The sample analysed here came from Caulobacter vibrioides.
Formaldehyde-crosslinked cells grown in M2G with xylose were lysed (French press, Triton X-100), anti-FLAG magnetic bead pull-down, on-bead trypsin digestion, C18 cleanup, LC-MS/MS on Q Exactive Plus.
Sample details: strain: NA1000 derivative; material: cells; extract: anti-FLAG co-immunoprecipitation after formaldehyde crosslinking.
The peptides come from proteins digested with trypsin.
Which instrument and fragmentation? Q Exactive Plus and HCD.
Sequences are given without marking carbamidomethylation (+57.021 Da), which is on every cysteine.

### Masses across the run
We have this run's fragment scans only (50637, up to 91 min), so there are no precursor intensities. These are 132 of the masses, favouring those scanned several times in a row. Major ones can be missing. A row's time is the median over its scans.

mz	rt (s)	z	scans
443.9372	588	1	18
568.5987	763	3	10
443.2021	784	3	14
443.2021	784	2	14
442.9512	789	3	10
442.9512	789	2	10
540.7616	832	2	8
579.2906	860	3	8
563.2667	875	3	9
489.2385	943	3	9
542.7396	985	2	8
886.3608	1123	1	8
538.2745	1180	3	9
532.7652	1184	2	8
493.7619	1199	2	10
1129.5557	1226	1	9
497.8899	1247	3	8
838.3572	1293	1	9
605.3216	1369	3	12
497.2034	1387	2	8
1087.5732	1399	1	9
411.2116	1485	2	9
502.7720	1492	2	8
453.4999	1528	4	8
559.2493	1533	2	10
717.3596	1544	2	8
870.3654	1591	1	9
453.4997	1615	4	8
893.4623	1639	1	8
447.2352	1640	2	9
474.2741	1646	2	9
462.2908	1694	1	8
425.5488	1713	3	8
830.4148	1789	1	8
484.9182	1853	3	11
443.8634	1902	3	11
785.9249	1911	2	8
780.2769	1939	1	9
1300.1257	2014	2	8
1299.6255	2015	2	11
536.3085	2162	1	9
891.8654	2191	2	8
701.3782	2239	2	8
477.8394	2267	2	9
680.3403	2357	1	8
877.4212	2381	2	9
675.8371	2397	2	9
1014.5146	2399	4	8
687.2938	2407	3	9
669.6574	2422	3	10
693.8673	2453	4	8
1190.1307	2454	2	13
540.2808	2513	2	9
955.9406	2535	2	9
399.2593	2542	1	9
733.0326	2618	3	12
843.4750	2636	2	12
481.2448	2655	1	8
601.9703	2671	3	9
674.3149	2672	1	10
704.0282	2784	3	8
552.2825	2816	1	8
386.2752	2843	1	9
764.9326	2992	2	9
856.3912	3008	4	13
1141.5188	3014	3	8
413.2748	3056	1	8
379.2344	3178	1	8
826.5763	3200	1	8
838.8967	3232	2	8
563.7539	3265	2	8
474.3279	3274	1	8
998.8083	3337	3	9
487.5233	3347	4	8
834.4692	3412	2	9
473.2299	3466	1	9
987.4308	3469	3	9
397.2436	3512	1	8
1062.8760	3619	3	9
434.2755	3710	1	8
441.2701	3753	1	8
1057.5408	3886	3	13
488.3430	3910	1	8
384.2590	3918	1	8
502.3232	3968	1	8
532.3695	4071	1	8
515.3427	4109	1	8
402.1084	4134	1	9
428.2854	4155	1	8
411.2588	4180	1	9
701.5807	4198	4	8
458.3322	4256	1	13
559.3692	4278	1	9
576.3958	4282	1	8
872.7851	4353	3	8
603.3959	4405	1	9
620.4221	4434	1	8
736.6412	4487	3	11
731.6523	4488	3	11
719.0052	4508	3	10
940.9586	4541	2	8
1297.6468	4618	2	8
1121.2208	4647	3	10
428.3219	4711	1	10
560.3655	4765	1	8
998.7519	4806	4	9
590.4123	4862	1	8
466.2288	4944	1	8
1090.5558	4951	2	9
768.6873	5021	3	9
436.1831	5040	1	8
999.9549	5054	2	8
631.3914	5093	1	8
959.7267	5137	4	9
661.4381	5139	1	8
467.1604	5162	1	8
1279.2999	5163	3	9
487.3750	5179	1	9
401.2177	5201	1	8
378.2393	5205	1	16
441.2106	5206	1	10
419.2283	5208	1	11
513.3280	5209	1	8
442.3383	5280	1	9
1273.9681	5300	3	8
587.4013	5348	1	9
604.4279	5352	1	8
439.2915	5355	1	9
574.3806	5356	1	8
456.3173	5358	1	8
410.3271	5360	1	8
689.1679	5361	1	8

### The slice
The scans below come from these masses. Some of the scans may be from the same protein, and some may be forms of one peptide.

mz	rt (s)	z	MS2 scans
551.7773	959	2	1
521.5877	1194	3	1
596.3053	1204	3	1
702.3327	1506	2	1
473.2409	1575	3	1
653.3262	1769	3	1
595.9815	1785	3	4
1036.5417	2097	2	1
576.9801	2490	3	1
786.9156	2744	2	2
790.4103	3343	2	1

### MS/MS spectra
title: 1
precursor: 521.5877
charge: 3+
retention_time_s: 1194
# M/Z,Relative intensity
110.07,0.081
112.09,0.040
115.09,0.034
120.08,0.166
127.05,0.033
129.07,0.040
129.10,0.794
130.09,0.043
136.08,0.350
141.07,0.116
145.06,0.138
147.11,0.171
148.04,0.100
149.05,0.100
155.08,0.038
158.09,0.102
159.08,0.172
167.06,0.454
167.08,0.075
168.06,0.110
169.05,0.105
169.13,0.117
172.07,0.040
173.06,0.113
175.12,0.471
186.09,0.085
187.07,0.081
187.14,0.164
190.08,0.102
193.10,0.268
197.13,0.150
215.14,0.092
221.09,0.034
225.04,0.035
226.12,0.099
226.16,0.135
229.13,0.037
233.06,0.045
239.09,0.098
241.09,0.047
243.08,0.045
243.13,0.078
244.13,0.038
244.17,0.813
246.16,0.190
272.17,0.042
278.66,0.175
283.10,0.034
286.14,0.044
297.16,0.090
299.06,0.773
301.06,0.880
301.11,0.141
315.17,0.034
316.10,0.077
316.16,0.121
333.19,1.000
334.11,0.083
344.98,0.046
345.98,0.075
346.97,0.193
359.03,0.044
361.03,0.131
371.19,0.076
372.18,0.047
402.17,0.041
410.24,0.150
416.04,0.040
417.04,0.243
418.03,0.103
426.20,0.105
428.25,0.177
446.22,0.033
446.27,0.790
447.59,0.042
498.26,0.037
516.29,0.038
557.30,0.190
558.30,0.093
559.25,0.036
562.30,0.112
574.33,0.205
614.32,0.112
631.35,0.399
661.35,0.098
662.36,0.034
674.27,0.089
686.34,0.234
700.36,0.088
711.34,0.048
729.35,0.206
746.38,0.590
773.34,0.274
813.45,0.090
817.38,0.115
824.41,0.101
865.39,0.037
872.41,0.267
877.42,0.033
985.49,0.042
Assignments: immonium R-NH3 = 112.09, y(1)-NH3+ = 158.09, a(2)+ = 159.08, y(1)+ = 175.12, b(2)+ = 187.07, y(2)-NH3+ = 229.13, y(2)+ = 246.16, y(5)-H2O++ = 278.66, b(3)-H2O+ = 297.16, b(3)+ = 315.17, y(3)-NH3+ = 316.16, y(3)+ = 333.19, int(LEE) = 372.18, b(4)-H2O+ = 410.24, b(4)+ = 428.25, y(4)+ = 446.27, b(5)+ = 557.30, b(10)++ = 559.25, y(5)+ = 574.33, y(6)-NH3+ = 614.32, y(6)+ = 631.35, b(6)+ = 686.34, y(7)-NH3+ = 729.35, y(7)+ = 746.38, b(7)+ = 817.38, y(8)+ = 877.42
Possible sequences:
* ADKLEEMN[+0.9840]GQISAR: 0.99
From: Intermediate filament-like cell shape determinant creS (creS, A0A0H3CD98)

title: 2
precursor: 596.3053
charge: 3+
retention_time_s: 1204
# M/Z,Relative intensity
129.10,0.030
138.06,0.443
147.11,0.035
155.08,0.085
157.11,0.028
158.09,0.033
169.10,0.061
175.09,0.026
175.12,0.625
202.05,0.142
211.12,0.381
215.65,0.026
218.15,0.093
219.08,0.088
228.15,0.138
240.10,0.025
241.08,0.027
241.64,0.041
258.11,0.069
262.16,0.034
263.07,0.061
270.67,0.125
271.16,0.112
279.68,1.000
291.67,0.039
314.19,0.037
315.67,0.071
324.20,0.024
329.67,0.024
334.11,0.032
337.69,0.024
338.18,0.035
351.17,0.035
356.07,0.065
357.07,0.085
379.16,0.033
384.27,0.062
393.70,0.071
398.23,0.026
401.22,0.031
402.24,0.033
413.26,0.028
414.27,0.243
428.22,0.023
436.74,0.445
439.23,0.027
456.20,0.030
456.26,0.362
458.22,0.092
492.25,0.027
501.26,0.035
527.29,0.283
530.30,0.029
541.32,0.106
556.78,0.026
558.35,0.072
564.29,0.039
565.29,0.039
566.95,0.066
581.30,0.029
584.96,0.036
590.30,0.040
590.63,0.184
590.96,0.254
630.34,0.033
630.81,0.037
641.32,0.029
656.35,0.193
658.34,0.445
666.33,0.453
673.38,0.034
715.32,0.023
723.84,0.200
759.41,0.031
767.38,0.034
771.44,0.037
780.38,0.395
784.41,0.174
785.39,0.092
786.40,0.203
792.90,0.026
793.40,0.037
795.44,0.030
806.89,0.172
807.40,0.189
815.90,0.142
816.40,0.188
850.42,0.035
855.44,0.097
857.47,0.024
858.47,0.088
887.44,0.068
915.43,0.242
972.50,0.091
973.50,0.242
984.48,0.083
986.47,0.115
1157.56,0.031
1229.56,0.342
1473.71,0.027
Assignments: y(1)-H2O+ = 157.11, y(1)-NH3+ = 158.09, y(1)+ = 175.12, b(2)-NH3+ = 211.12, y(3)++ = 215.65, b(2)+ = 228.15, int(QE-H2O) = 240.10, int(QE) = 258.11, y(4)-NH3++ = 271.16, y(4)++ = 279.68, y(2)-NH3+ = 314.19, b(3)-NH3+ = 324.20, b(6)++ = 329.67, b(7)++ = 393.70, y(6)++ = 401.22, y(3)-NH3+ = 413.26, y(7)++ = 436.74, b(4)-NH3+ = 439.23, b(4)+ = 456.26, b(8)++ = 458.22, y(8)++ = 501.26, b(5)+ = 527.29, y(4)-NH3+ = 541.32, y(9)-NH3++ = 556.78, y(4)+ = 558.35, y(9)++ = 565.29, p-H2O+++ = 590.30, p-NH3+++ = 590.63, p-NH3+++ 13C = 590.96, y(10)++ = 630.81, y(5)-NH3+ = 656.35, b(6)+ = 658.34, y(11)++ = 666.33, y(5)+ = 673.38, y(12)-NH3++ = 715.32, y(12)++ = 723.84, y(13)++ = 780.38, y(6)-NH3+ = 784.41, b(7)+ = 786.40, b(14)++ = 806.89, b(14)++ 13C = 807.40, y(7)-NH3+ = 855.44, a(8)+ = 887.44, b(8)+ = 915.43, y(8)-NH3+ = 984.48, b(9)+ = 986.47, b(11)+ = 1229.56
Possible sequences:
* ARLDAMQEAQDQVRR: 0.99
From: Intermediate filament-like cell shape determinant creS (creS, A0A0H3CD98)

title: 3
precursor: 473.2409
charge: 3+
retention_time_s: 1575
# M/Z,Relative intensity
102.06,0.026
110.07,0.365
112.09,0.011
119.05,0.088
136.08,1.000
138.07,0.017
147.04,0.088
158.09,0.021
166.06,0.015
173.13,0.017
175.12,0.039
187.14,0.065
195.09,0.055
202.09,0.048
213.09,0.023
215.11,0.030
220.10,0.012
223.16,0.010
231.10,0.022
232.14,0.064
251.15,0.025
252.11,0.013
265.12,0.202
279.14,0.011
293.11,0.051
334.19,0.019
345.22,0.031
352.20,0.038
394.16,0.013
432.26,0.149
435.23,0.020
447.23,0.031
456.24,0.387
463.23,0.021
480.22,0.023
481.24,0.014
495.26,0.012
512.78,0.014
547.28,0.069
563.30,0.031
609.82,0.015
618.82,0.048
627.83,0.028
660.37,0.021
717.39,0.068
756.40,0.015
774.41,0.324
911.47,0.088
Assignments: immonium E = 102.06, immonium H = 110.07, immonium R-NH3 = 112.09, immonium Y = 136.08, y(1)-NH3+ = 158.09, y(1)+ = 175.12, int(HG) = 195.09, int(ET-H2O) = 213.09, y(2)-NH3+ = 215.11, int(IH-CO) = 223.16, int(ET) = 231.10, y(2)+ = 232.14, int(IH) = 251.15, int(HGG) = 252.11, a(2)+ = 265.12, b(2)+ = 293.11, int(TIH-H2O) = 334.19, y(3)+ = 345.22, int(TIH) = 352.20, b(3)+ = 394.16, y(4)+ = 432.26, y(9)-H2O++ = 447.23, y(9)++ = 456.24, int(ETIH) = 481.24, y(10)++ = 512.78, y(5)+ = 547.28, y(11)++ = 563.30, y(12)-H2O++ = 618.82, y(12)++ = 627.83, y(6)+ = 660.37, y(7)+ = 717.39, y(8)-H2O+ = 756.40, y(8)+ = 774.41, y(9)+ = 911.47
Possible sequences:
* YETIHGGLDSIGR: 0.99
From: Intermediate filament-like cell shape determinant creS (creS, A0A0H3CD98)

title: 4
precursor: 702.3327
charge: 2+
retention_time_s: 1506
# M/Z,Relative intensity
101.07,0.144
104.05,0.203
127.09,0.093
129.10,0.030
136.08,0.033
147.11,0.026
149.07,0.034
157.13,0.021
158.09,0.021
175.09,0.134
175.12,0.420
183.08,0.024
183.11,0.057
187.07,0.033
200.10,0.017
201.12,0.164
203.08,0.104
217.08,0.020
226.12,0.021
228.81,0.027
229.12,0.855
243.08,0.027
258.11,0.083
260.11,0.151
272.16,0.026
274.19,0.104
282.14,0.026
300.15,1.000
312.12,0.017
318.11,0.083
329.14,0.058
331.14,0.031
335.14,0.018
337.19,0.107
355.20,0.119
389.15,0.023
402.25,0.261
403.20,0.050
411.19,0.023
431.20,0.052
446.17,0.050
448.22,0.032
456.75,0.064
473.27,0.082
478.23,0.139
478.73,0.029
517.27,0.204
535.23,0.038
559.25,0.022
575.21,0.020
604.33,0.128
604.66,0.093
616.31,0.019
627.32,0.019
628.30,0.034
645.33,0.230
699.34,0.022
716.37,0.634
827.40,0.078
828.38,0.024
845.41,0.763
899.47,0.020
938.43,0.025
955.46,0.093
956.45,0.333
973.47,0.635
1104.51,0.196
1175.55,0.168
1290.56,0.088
Assignments: immonium Q = 101.07, immonium M = 104.05, y(1)-NH3+ = 158.09, int(AM-CO) = 175.09, y(1)+ = 175.12, int(DA) = 187.07, int(AQ) = 200.10, a(2)+ = 201.12, int(AM) = 203.08, b(2)+ = 229.12, int(QE) = 258.11, int(MQ) = 260.11, a(3)+ = 272.16, y(2)+ = 274.19, b(3)-H2O+ = 282.14, b(3)+ = 300.15, int(DAM) = 318.11, int(QEA) = 329.14, int(AMQ) = 331.14, int(MQE) = 389.15, y(3)+ = 402.25, a(4)+ = 403.20, b(4)+ = 431.20, int(DAMQ) = 446.17, y(8)-H2O++ = 478.23, y(8)-NH3++ = 478.73, y(4)+ = 517.27, b(5)+ = 559.25, y(5)-H2O+ = 627.32, y(5)-NH3+ = 628.30, y(5)+ = 645.33, y(6)-NH3+ = 699.34, y(6)+ = 716.37, y(7)-H2O+ = 827.40, y(7)-NH3+ = 828.38, y(7)+ = 845.41, y(8)-H2O+ = 955.46, y(8)-NH3+ = 956.45, y(8)+ = 973.47, y(9)+ = 1104.51, y(10)+ = 1175.55, y(11)+ = 1290.56
Possible sequences:
* LDAMQEAQDQVR: 0.99
From: Intermediate filament-like cell shape determinant creS (creS, A0A0H3CD98)

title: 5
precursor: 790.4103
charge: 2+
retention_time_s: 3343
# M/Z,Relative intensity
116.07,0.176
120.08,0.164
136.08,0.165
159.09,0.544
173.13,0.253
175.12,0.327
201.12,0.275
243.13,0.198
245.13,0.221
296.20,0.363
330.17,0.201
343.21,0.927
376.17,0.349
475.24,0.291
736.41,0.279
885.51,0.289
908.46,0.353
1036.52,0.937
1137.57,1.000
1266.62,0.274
Assignments: immonium F = 120.08, a(2)+ = 173.13, y(1)+ = 175.12, b(2)+ = 201.12, int(LE) = 243.13, b(3)-H2O+ = 296.20, int(SLE) = 330.17, y(3)+ = 343.21, y(6)+ = 736.41, y(8)+ = 908.46, y(10)+ = 1036.52, y(11)+ = 1137.57, y(12)+ = 1266.62
Possible sequences:
* LSLETGAGDFFVPAR: 0.99
From: IAA acetyltransferase (CCNA_02074, A0A0H3C9G2)

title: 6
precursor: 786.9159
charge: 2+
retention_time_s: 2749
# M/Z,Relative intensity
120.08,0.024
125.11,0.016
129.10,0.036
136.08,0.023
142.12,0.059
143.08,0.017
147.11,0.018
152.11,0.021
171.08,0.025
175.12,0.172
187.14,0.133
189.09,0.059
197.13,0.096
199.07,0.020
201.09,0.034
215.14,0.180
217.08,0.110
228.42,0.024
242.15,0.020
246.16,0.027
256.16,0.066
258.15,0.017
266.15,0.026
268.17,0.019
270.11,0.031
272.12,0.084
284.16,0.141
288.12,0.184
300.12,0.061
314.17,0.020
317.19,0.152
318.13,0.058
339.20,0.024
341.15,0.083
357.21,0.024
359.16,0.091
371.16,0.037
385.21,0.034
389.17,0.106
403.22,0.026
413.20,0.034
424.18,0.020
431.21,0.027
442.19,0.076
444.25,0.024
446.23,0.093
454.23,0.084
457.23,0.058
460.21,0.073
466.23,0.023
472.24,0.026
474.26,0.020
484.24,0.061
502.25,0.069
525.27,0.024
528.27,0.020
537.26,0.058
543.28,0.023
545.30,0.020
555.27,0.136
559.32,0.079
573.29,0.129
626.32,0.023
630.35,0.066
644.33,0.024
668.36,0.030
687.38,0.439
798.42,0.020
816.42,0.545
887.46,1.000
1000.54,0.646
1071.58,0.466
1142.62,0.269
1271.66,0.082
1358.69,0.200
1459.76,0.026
Assignments: int(AA) = 143.08, int(TS-H2O) = 171.08, y(1)+ = 175.12, a(2)+ = 187.14, int(TS) = 189.09, b(2)-H2O+ = 197.13, int(SE-H2O) = 199.07, int(EA) = 201.09, b(2)+ = 215.14, int(SE) = 217.08, int(GAL) = 242.15, y(2)+ = 246.16, int(AAL) = 256.16, int(SEA-H2O) = 270.11, int(EAA) = 272.12, b(3)-H2O+ = 284.16, int(SEA) = 288.12, int(TSE-H2O) = 300.12, int(LAE) = 314.17, y(3)+ = 317.19, int(TSE) = 318.13, int(SEAA) = 359.16, int(EAAL) = 385.21, int(TSEA) = 389.17, a(4)+ = 403.22, b(4)-H2O+ = 413.20, b(4)+ = 431.21, y(4)+ = 446.23, b(5)-H2O+ = 484.24, b(5)+ = 502.25, y(5)+ = 559.32, b(6)+ = 573.29, y(6)+ = 630.35, b(7)-H2O+ = 668.36, y(7)+ = 687.38, y(8)+ = 816.42, y(9)+ = 887.46, y(10)+ = 1000.54, y(11)+ = 1071.58, y(12)+ = 1142.62, y(13)+ = 1271.66, y(14)+ = 1358.69
Possible sequences:
* LTSEAALAEGALEAAR: 0.99
From: Intermediate filament-like cell shape determinant creS (creS, A0A0H3CD98)

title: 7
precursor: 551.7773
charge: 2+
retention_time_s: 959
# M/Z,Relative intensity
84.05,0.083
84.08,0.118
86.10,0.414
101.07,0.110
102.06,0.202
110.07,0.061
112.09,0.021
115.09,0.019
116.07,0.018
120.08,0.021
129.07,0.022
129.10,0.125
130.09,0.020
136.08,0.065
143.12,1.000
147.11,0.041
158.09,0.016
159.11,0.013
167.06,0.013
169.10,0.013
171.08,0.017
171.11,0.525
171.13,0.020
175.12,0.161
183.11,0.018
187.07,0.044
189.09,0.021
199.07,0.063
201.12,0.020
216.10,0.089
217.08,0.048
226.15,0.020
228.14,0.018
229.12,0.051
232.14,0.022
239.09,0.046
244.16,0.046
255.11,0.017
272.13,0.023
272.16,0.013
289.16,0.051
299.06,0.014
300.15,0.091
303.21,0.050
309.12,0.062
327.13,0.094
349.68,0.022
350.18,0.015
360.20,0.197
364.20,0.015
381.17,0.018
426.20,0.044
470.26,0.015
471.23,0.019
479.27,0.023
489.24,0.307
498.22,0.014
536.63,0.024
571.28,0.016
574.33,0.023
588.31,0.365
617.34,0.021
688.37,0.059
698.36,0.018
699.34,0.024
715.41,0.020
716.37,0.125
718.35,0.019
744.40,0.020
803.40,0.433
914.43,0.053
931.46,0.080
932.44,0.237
Assignments: immonium E-H2O = 84.05, immonium L/I = 86.10, immonium Q = 101.07, immonium E = 102.06, immonium R-NH3 = 112.09, a(2)+ = 143.12, y(1)-NH3+ = 158.09, b(2)+ = 171.11, y(1)+ = 175.12, int(ES-CO) = 189.09, int(ES-H2O) = 199.07, int(VE-CO) = 201.12, int(SQ) = 216.10, int(ES) = 217.08, int(QV) = 228.14, int(VE) = 229.12, y(2)-NH3+ = 272.13, a(3)+ = 272.16, y(2)+ = 289.16, b(3)+ = 300.15, y(6)-H2O++ = 349.68, y(3)+ = 360.20, y(4)-H2O+ = 471.23, y(4)+ = 489.24, b(5)-NH3+ = 498.22, y(5)-NH3+ = 571.28, y(5)+ = 588.31, y(6)-H2O+ = 698.36, y(6)-NH3+ = 699.34, y(6)+ = 716.37, y(7)+ = 803.40, y(8)-H2O+ = 914.43, y(8)+ = 932.44
Possible sequences:
* GLESQVEANR: 0.99
From: Intermediate filament-like cell shape determinant creS (creS, A0A0H3CD98)

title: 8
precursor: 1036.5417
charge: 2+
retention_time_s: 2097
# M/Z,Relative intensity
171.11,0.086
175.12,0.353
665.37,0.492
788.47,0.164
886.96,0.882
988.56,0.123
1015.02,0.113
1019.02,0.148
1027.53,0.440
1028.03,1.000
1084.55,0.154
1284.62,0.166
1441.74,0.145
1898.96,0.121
Assignments: b(2)+ = 171.11, y(1)+ = 175.12, y(12)++ = 665.37, y(7)+ = 788.47, y(16)++ = 886.96, p-H2O++ = 1027.53, p-NH3++ = 1028.03, b(10)+ = 1084.55, b(12)+ = 1284.62, y(13)-NH3+ = 1441.74
Possible sequences:
* GLESQVEANRAEISALQTR: 0.90
From: Intermediate filament-like cell shape determinant creS (creS, A0A0H3CD98)

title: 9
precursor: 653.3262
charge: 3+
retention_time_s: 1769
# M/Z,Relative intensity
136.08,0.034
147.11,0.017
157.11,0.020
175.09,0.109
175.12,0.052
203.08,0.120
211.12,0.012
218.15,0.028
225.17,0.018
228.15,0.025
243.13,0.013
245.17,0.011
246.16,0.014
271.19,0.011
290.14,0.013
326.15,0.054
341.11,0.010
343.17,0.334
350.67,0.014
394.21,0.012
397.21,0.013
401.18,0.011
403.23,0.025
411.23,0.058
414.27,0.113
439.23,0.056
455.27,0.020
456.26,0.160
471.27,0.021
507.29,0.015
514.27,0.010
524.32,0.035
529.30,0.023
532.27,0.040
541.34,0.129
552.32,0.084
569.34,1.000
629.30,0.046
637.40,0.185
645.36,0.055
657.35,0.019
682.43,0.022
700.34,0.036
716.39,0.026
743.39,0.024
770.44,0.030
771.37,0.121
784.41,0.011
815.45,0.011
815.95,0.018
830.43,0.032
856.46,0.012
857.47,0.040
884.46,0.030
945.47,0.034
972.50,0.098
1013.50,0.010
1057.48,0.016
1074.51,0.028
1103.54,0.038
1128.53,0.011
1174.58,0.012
Assignments: y(1)-H2O+ = 157.11, y(1)+ = 175.12, y(2)+ = 290.14, b(6)++ = 350.67, y(3)+ = 403.23, b(4)+ = 514.27, y(4)+ = 532.27, b(5)+ = 629.30, y(5)+ = 645.36, b(6)+ = 700.34, y(6)+ = 716.39, b(7)+ = 771.37, y(7)+ = 830.43, a(8)+ = 856.46, b(8)+ = 884.46, y(8)+ = 945.47, b(9)+ = 1013.50, y(9)-NH3+ = 1057.48, y(9)+ = 1074.51, b(10)+ = 1128.53
Possible sequences:
* RQTQDAALEDNALEIDR: 0.99
From: Intermediate filament-like cell shape determinant creS (creS, A0A0H3CD98)
Probably co-isolated: MAMDSLQDPVAK [z=2] - y(1)+ = 147.11, b(2)+ = 203.08, y(2)+ = 218.15, y(4)+ = 414.27, y(5)+ = 529.30, y(7)+ = 770.44, y(8)+ = 857.47, y(9)+ = 972.50, y(10)+ = 1103.54, y(11)+ = 1174.58

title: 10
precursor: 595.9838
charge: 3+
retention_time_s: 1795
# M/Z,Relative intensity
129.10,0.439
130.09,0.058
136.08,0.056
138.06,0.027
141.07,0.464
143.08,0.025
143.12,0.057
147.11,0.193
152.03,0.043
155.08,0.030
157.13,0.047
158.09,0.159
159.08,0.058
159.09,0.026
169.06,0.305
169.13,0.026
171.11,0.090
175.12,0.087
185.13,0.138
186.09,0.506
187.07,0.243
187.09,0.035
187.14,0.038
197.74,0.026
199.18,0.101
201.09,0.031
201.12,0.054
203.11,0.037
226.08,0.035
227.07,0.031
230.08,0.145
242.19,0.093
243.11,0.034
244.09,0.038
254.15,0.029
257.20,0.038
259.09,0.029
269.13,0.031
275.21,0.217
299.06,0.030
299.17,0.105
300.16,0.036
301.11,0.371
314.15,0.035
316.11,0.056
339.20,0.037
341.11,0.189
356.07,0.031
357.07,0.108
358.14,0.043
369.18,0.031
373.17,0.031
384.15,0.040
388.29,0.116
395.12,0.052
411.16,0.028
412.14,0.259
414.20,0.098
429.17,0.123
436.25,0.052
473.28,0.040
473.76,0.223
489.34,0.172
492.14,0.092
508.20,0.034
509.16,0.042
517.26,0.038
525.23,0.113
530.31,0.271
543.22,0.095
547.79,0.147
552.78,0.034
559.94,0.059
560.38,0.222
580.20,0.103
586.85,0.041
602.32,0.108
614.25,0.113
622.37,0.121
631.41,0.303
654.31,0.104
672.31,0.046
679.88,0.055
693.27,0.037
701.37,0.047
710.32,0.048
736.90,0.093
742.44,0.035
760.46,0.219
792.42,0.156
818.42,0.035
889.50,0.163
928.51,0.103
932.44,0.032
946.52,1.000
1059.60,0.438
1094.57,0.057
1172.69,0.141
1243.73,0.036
Assignments: y(1)-H2O+ = 129.10, y(1)-NH3+ = 130.09, int(AA) = 143.08, int(LG-CO) = 143.12, y(1)+ = 147.11, int(AL-CO) = 157.13, a(2)+ = 158.09, int(GE-CO) = 159.08, b(2)-NH3+ = 169.06, int(LG) = 171.11, int(AL) = 185.13, b(2)+ = 186.09, int(GE) = 187.07, int(EA) = 201.09, int(DN) = 230.08, int(LK) = 242.19, int(NQ) = 243.11, int(QD) = 244.09, y(2)-H2O+ = 257.20, int(EE) = 259.09, y(2)+ = 275.21, int(NAL) = 299.17, int(LGE) = 300.16, int(DNA) = 301.11, b(3)+ = 314.15, int(GEE) = 316.11, int(NQD) = 358.14, y(3)+ = 388.29, b(4)-H2O+ = 411.16, b(4)-NH3+ = 412.14, int(DNAL) = 414.20, b(4)+ = 429.17, y(8)-H2O++ = 436.25, y(9)++ = 473.76, y(4)+ = 489.34, y(10)++ = 530.31, b(5)+ = 543.22, y(5)+ = 560.38, y(11)++ = 586.85, b(6)+ = 614.25, y(12)++ = 622.37, y(6)+ = 631.41, b(7)-NH3+ = 710.32, y(14)++ = 736.90, y(7)-H2O+ = 742.44, y(7)+ = 760.46, y(15)-NH3++ = 792.42, y(8)+ = 889.50, y(9)-H2O+ = 928.51, y(9)+ = 946.52, y(10)+ = 1059.60, y(11)+ = 1172.69, y(12)+ = 1243.73
Possible sequences:
* ANQDNALLGEEAATLKK: 0.99
From: Intermediate filament-like cell shape determinant creS (creS, A0A0H3CD98)

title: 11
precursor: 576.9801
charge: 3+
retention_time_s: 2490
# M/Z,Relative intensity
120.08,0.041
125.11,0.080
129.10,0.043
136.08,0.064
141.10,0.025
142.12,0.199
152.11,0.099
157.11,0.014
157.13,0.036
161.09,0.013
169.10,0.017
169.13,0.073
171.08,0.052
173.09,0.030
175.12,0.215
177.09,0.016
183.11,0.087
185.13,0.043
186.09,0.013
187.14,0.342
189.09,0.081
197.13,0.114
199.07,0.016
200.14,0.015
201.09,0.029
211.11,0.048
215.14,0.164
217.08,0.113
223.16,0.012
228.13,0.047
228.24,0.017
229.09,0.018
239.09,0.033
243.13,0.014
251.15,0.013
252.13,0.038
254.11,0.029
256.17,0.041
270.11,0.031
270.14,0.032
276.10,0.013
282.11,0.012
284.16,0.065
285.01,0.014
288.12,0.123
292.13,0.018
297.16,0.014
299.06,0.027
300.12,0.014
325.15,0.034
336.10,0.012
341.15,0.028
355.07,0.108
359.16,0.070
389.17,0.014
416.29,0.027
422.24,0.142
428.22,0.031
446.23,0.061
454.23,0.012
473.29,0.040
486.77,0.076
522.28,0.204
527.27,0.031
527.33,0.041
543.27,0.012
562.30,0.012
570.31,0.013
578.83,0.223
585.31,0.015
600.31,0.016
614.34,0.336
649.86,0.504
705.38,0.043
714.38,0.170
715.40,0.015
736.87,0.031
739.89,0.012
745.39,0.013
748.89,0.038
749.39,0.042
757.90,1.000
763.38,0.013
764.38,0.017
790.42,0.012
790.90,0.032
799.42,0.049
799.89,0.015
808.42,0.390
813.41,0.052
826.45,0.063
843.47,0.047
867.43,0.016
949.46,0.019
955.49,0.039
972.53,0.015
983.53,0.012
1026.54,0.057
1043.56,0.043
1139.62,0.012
Relative to scan 6, the neutral mass is about 156.10 Da heavier. The peaks in common include scan 6's b(2)+ and y(1)+. Shifted by that mass: scan 6's y(3)+ to 473.29 (y(4)+ here), y(7)+ to 843.47 (y(8)+ here), y(8)+ to 972.53 (y(9)+ here), y(9)+ to 1043.56 (y(10)+ here).
Assignments: y(1)-H2O+ = 157.11, int(AL-CO) = 157.13, int(TS-CO) = 161.09, int(TS-H2O) = 171.08, int(EA-CO) = 173.09, y(1)+ = 175.12, int(AL) = 185.13, a(2)+ = 187.14, int(TS) = 189.09, b(2)-H2O+ = 197.13, int(SE-H2O) = 199.07, int(EA) = 201.09, b(2)+ = 215.14, int(SE) = 217.08, int(LE) = 243.13, int(AAL) = 256.17, int(SEA-H2O) = 270.11, b(3)-H2O+ = 284.16, int(SEA) = 288.12, int(SEAA) = 359.16, int(TSEA) = 389.17, y(8)++ = 422.24, y(4)+ = 473.29, y(9)++ = 486.77, y(10)++ = 522.28, y(11)-NH3++ = 570.31, y(11)++ = 578.83, y(5)-NH3+ = 585.31, y(12)++ = 614.34, y(13)++ = 649.86, y(14)-H2O++ = 705.38, y(14)++ = 714.38, y(15)-H2O++ = 748.89, y(15)-NH3++ = 749.39, y(15)++ = 757.90, y(16)-H2O++ = 799.42, y(16)++ = 808.42, y(8)-NH3+ = 826.45, y(8)+ = 843.47, y(9)-NH3+ = 955.49, y(9)+ = 972.53, y(10)-NH3+ = 1026.54, y(10)+ = 1043.56, y(11)-NH3+ = 1139.62
Possible sequences:
* LTSEAALAEGALEAARR: 0.99
From: Intermediate filament-like cell shape determinant creS (creS, A0A0H3CD98)

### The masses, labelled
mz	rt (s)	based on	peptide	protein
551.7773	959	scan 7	GLESQVEANR	creS
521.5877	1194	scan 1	ADKLEEMN[+0.9840]GQISAR	creS
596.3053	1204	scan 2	ARLDAMQEAQDQVRR	creS
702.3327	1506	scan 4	LDAMQEAQDQVR	creS
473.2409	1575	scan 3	YETIHGGLDSIGR	creS
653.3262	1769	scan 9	RQTQDAALEDNALEIDR	creS
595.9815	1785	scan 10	ANQDNALLGEEAATLKK	creS
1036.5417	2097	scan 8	GLESQVEANRAEISALQTR	creS
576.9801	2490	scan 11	LTSEAALAEGALEAARR	creS
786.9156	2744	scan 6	LTSEAALAEGALEAAR	creS
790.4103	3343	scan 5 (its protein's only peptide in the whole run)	LSLETGAGDFFVPAR	IAA acetyltransferase (A0A0H3C9G2) (rests on one peptide)

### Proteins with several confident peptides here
- Scans 1, 2, 3, 4, 6, 7, 8, 9, 10 and 11: 10 peptides of Intermediate filament-like cell shape determinant creS (creS, A0A0H3CD98). These scans cover residues 42-54, 129-145, 202-218, 268-286, 294-307, 390-404 and 420-436 of its 457 residues.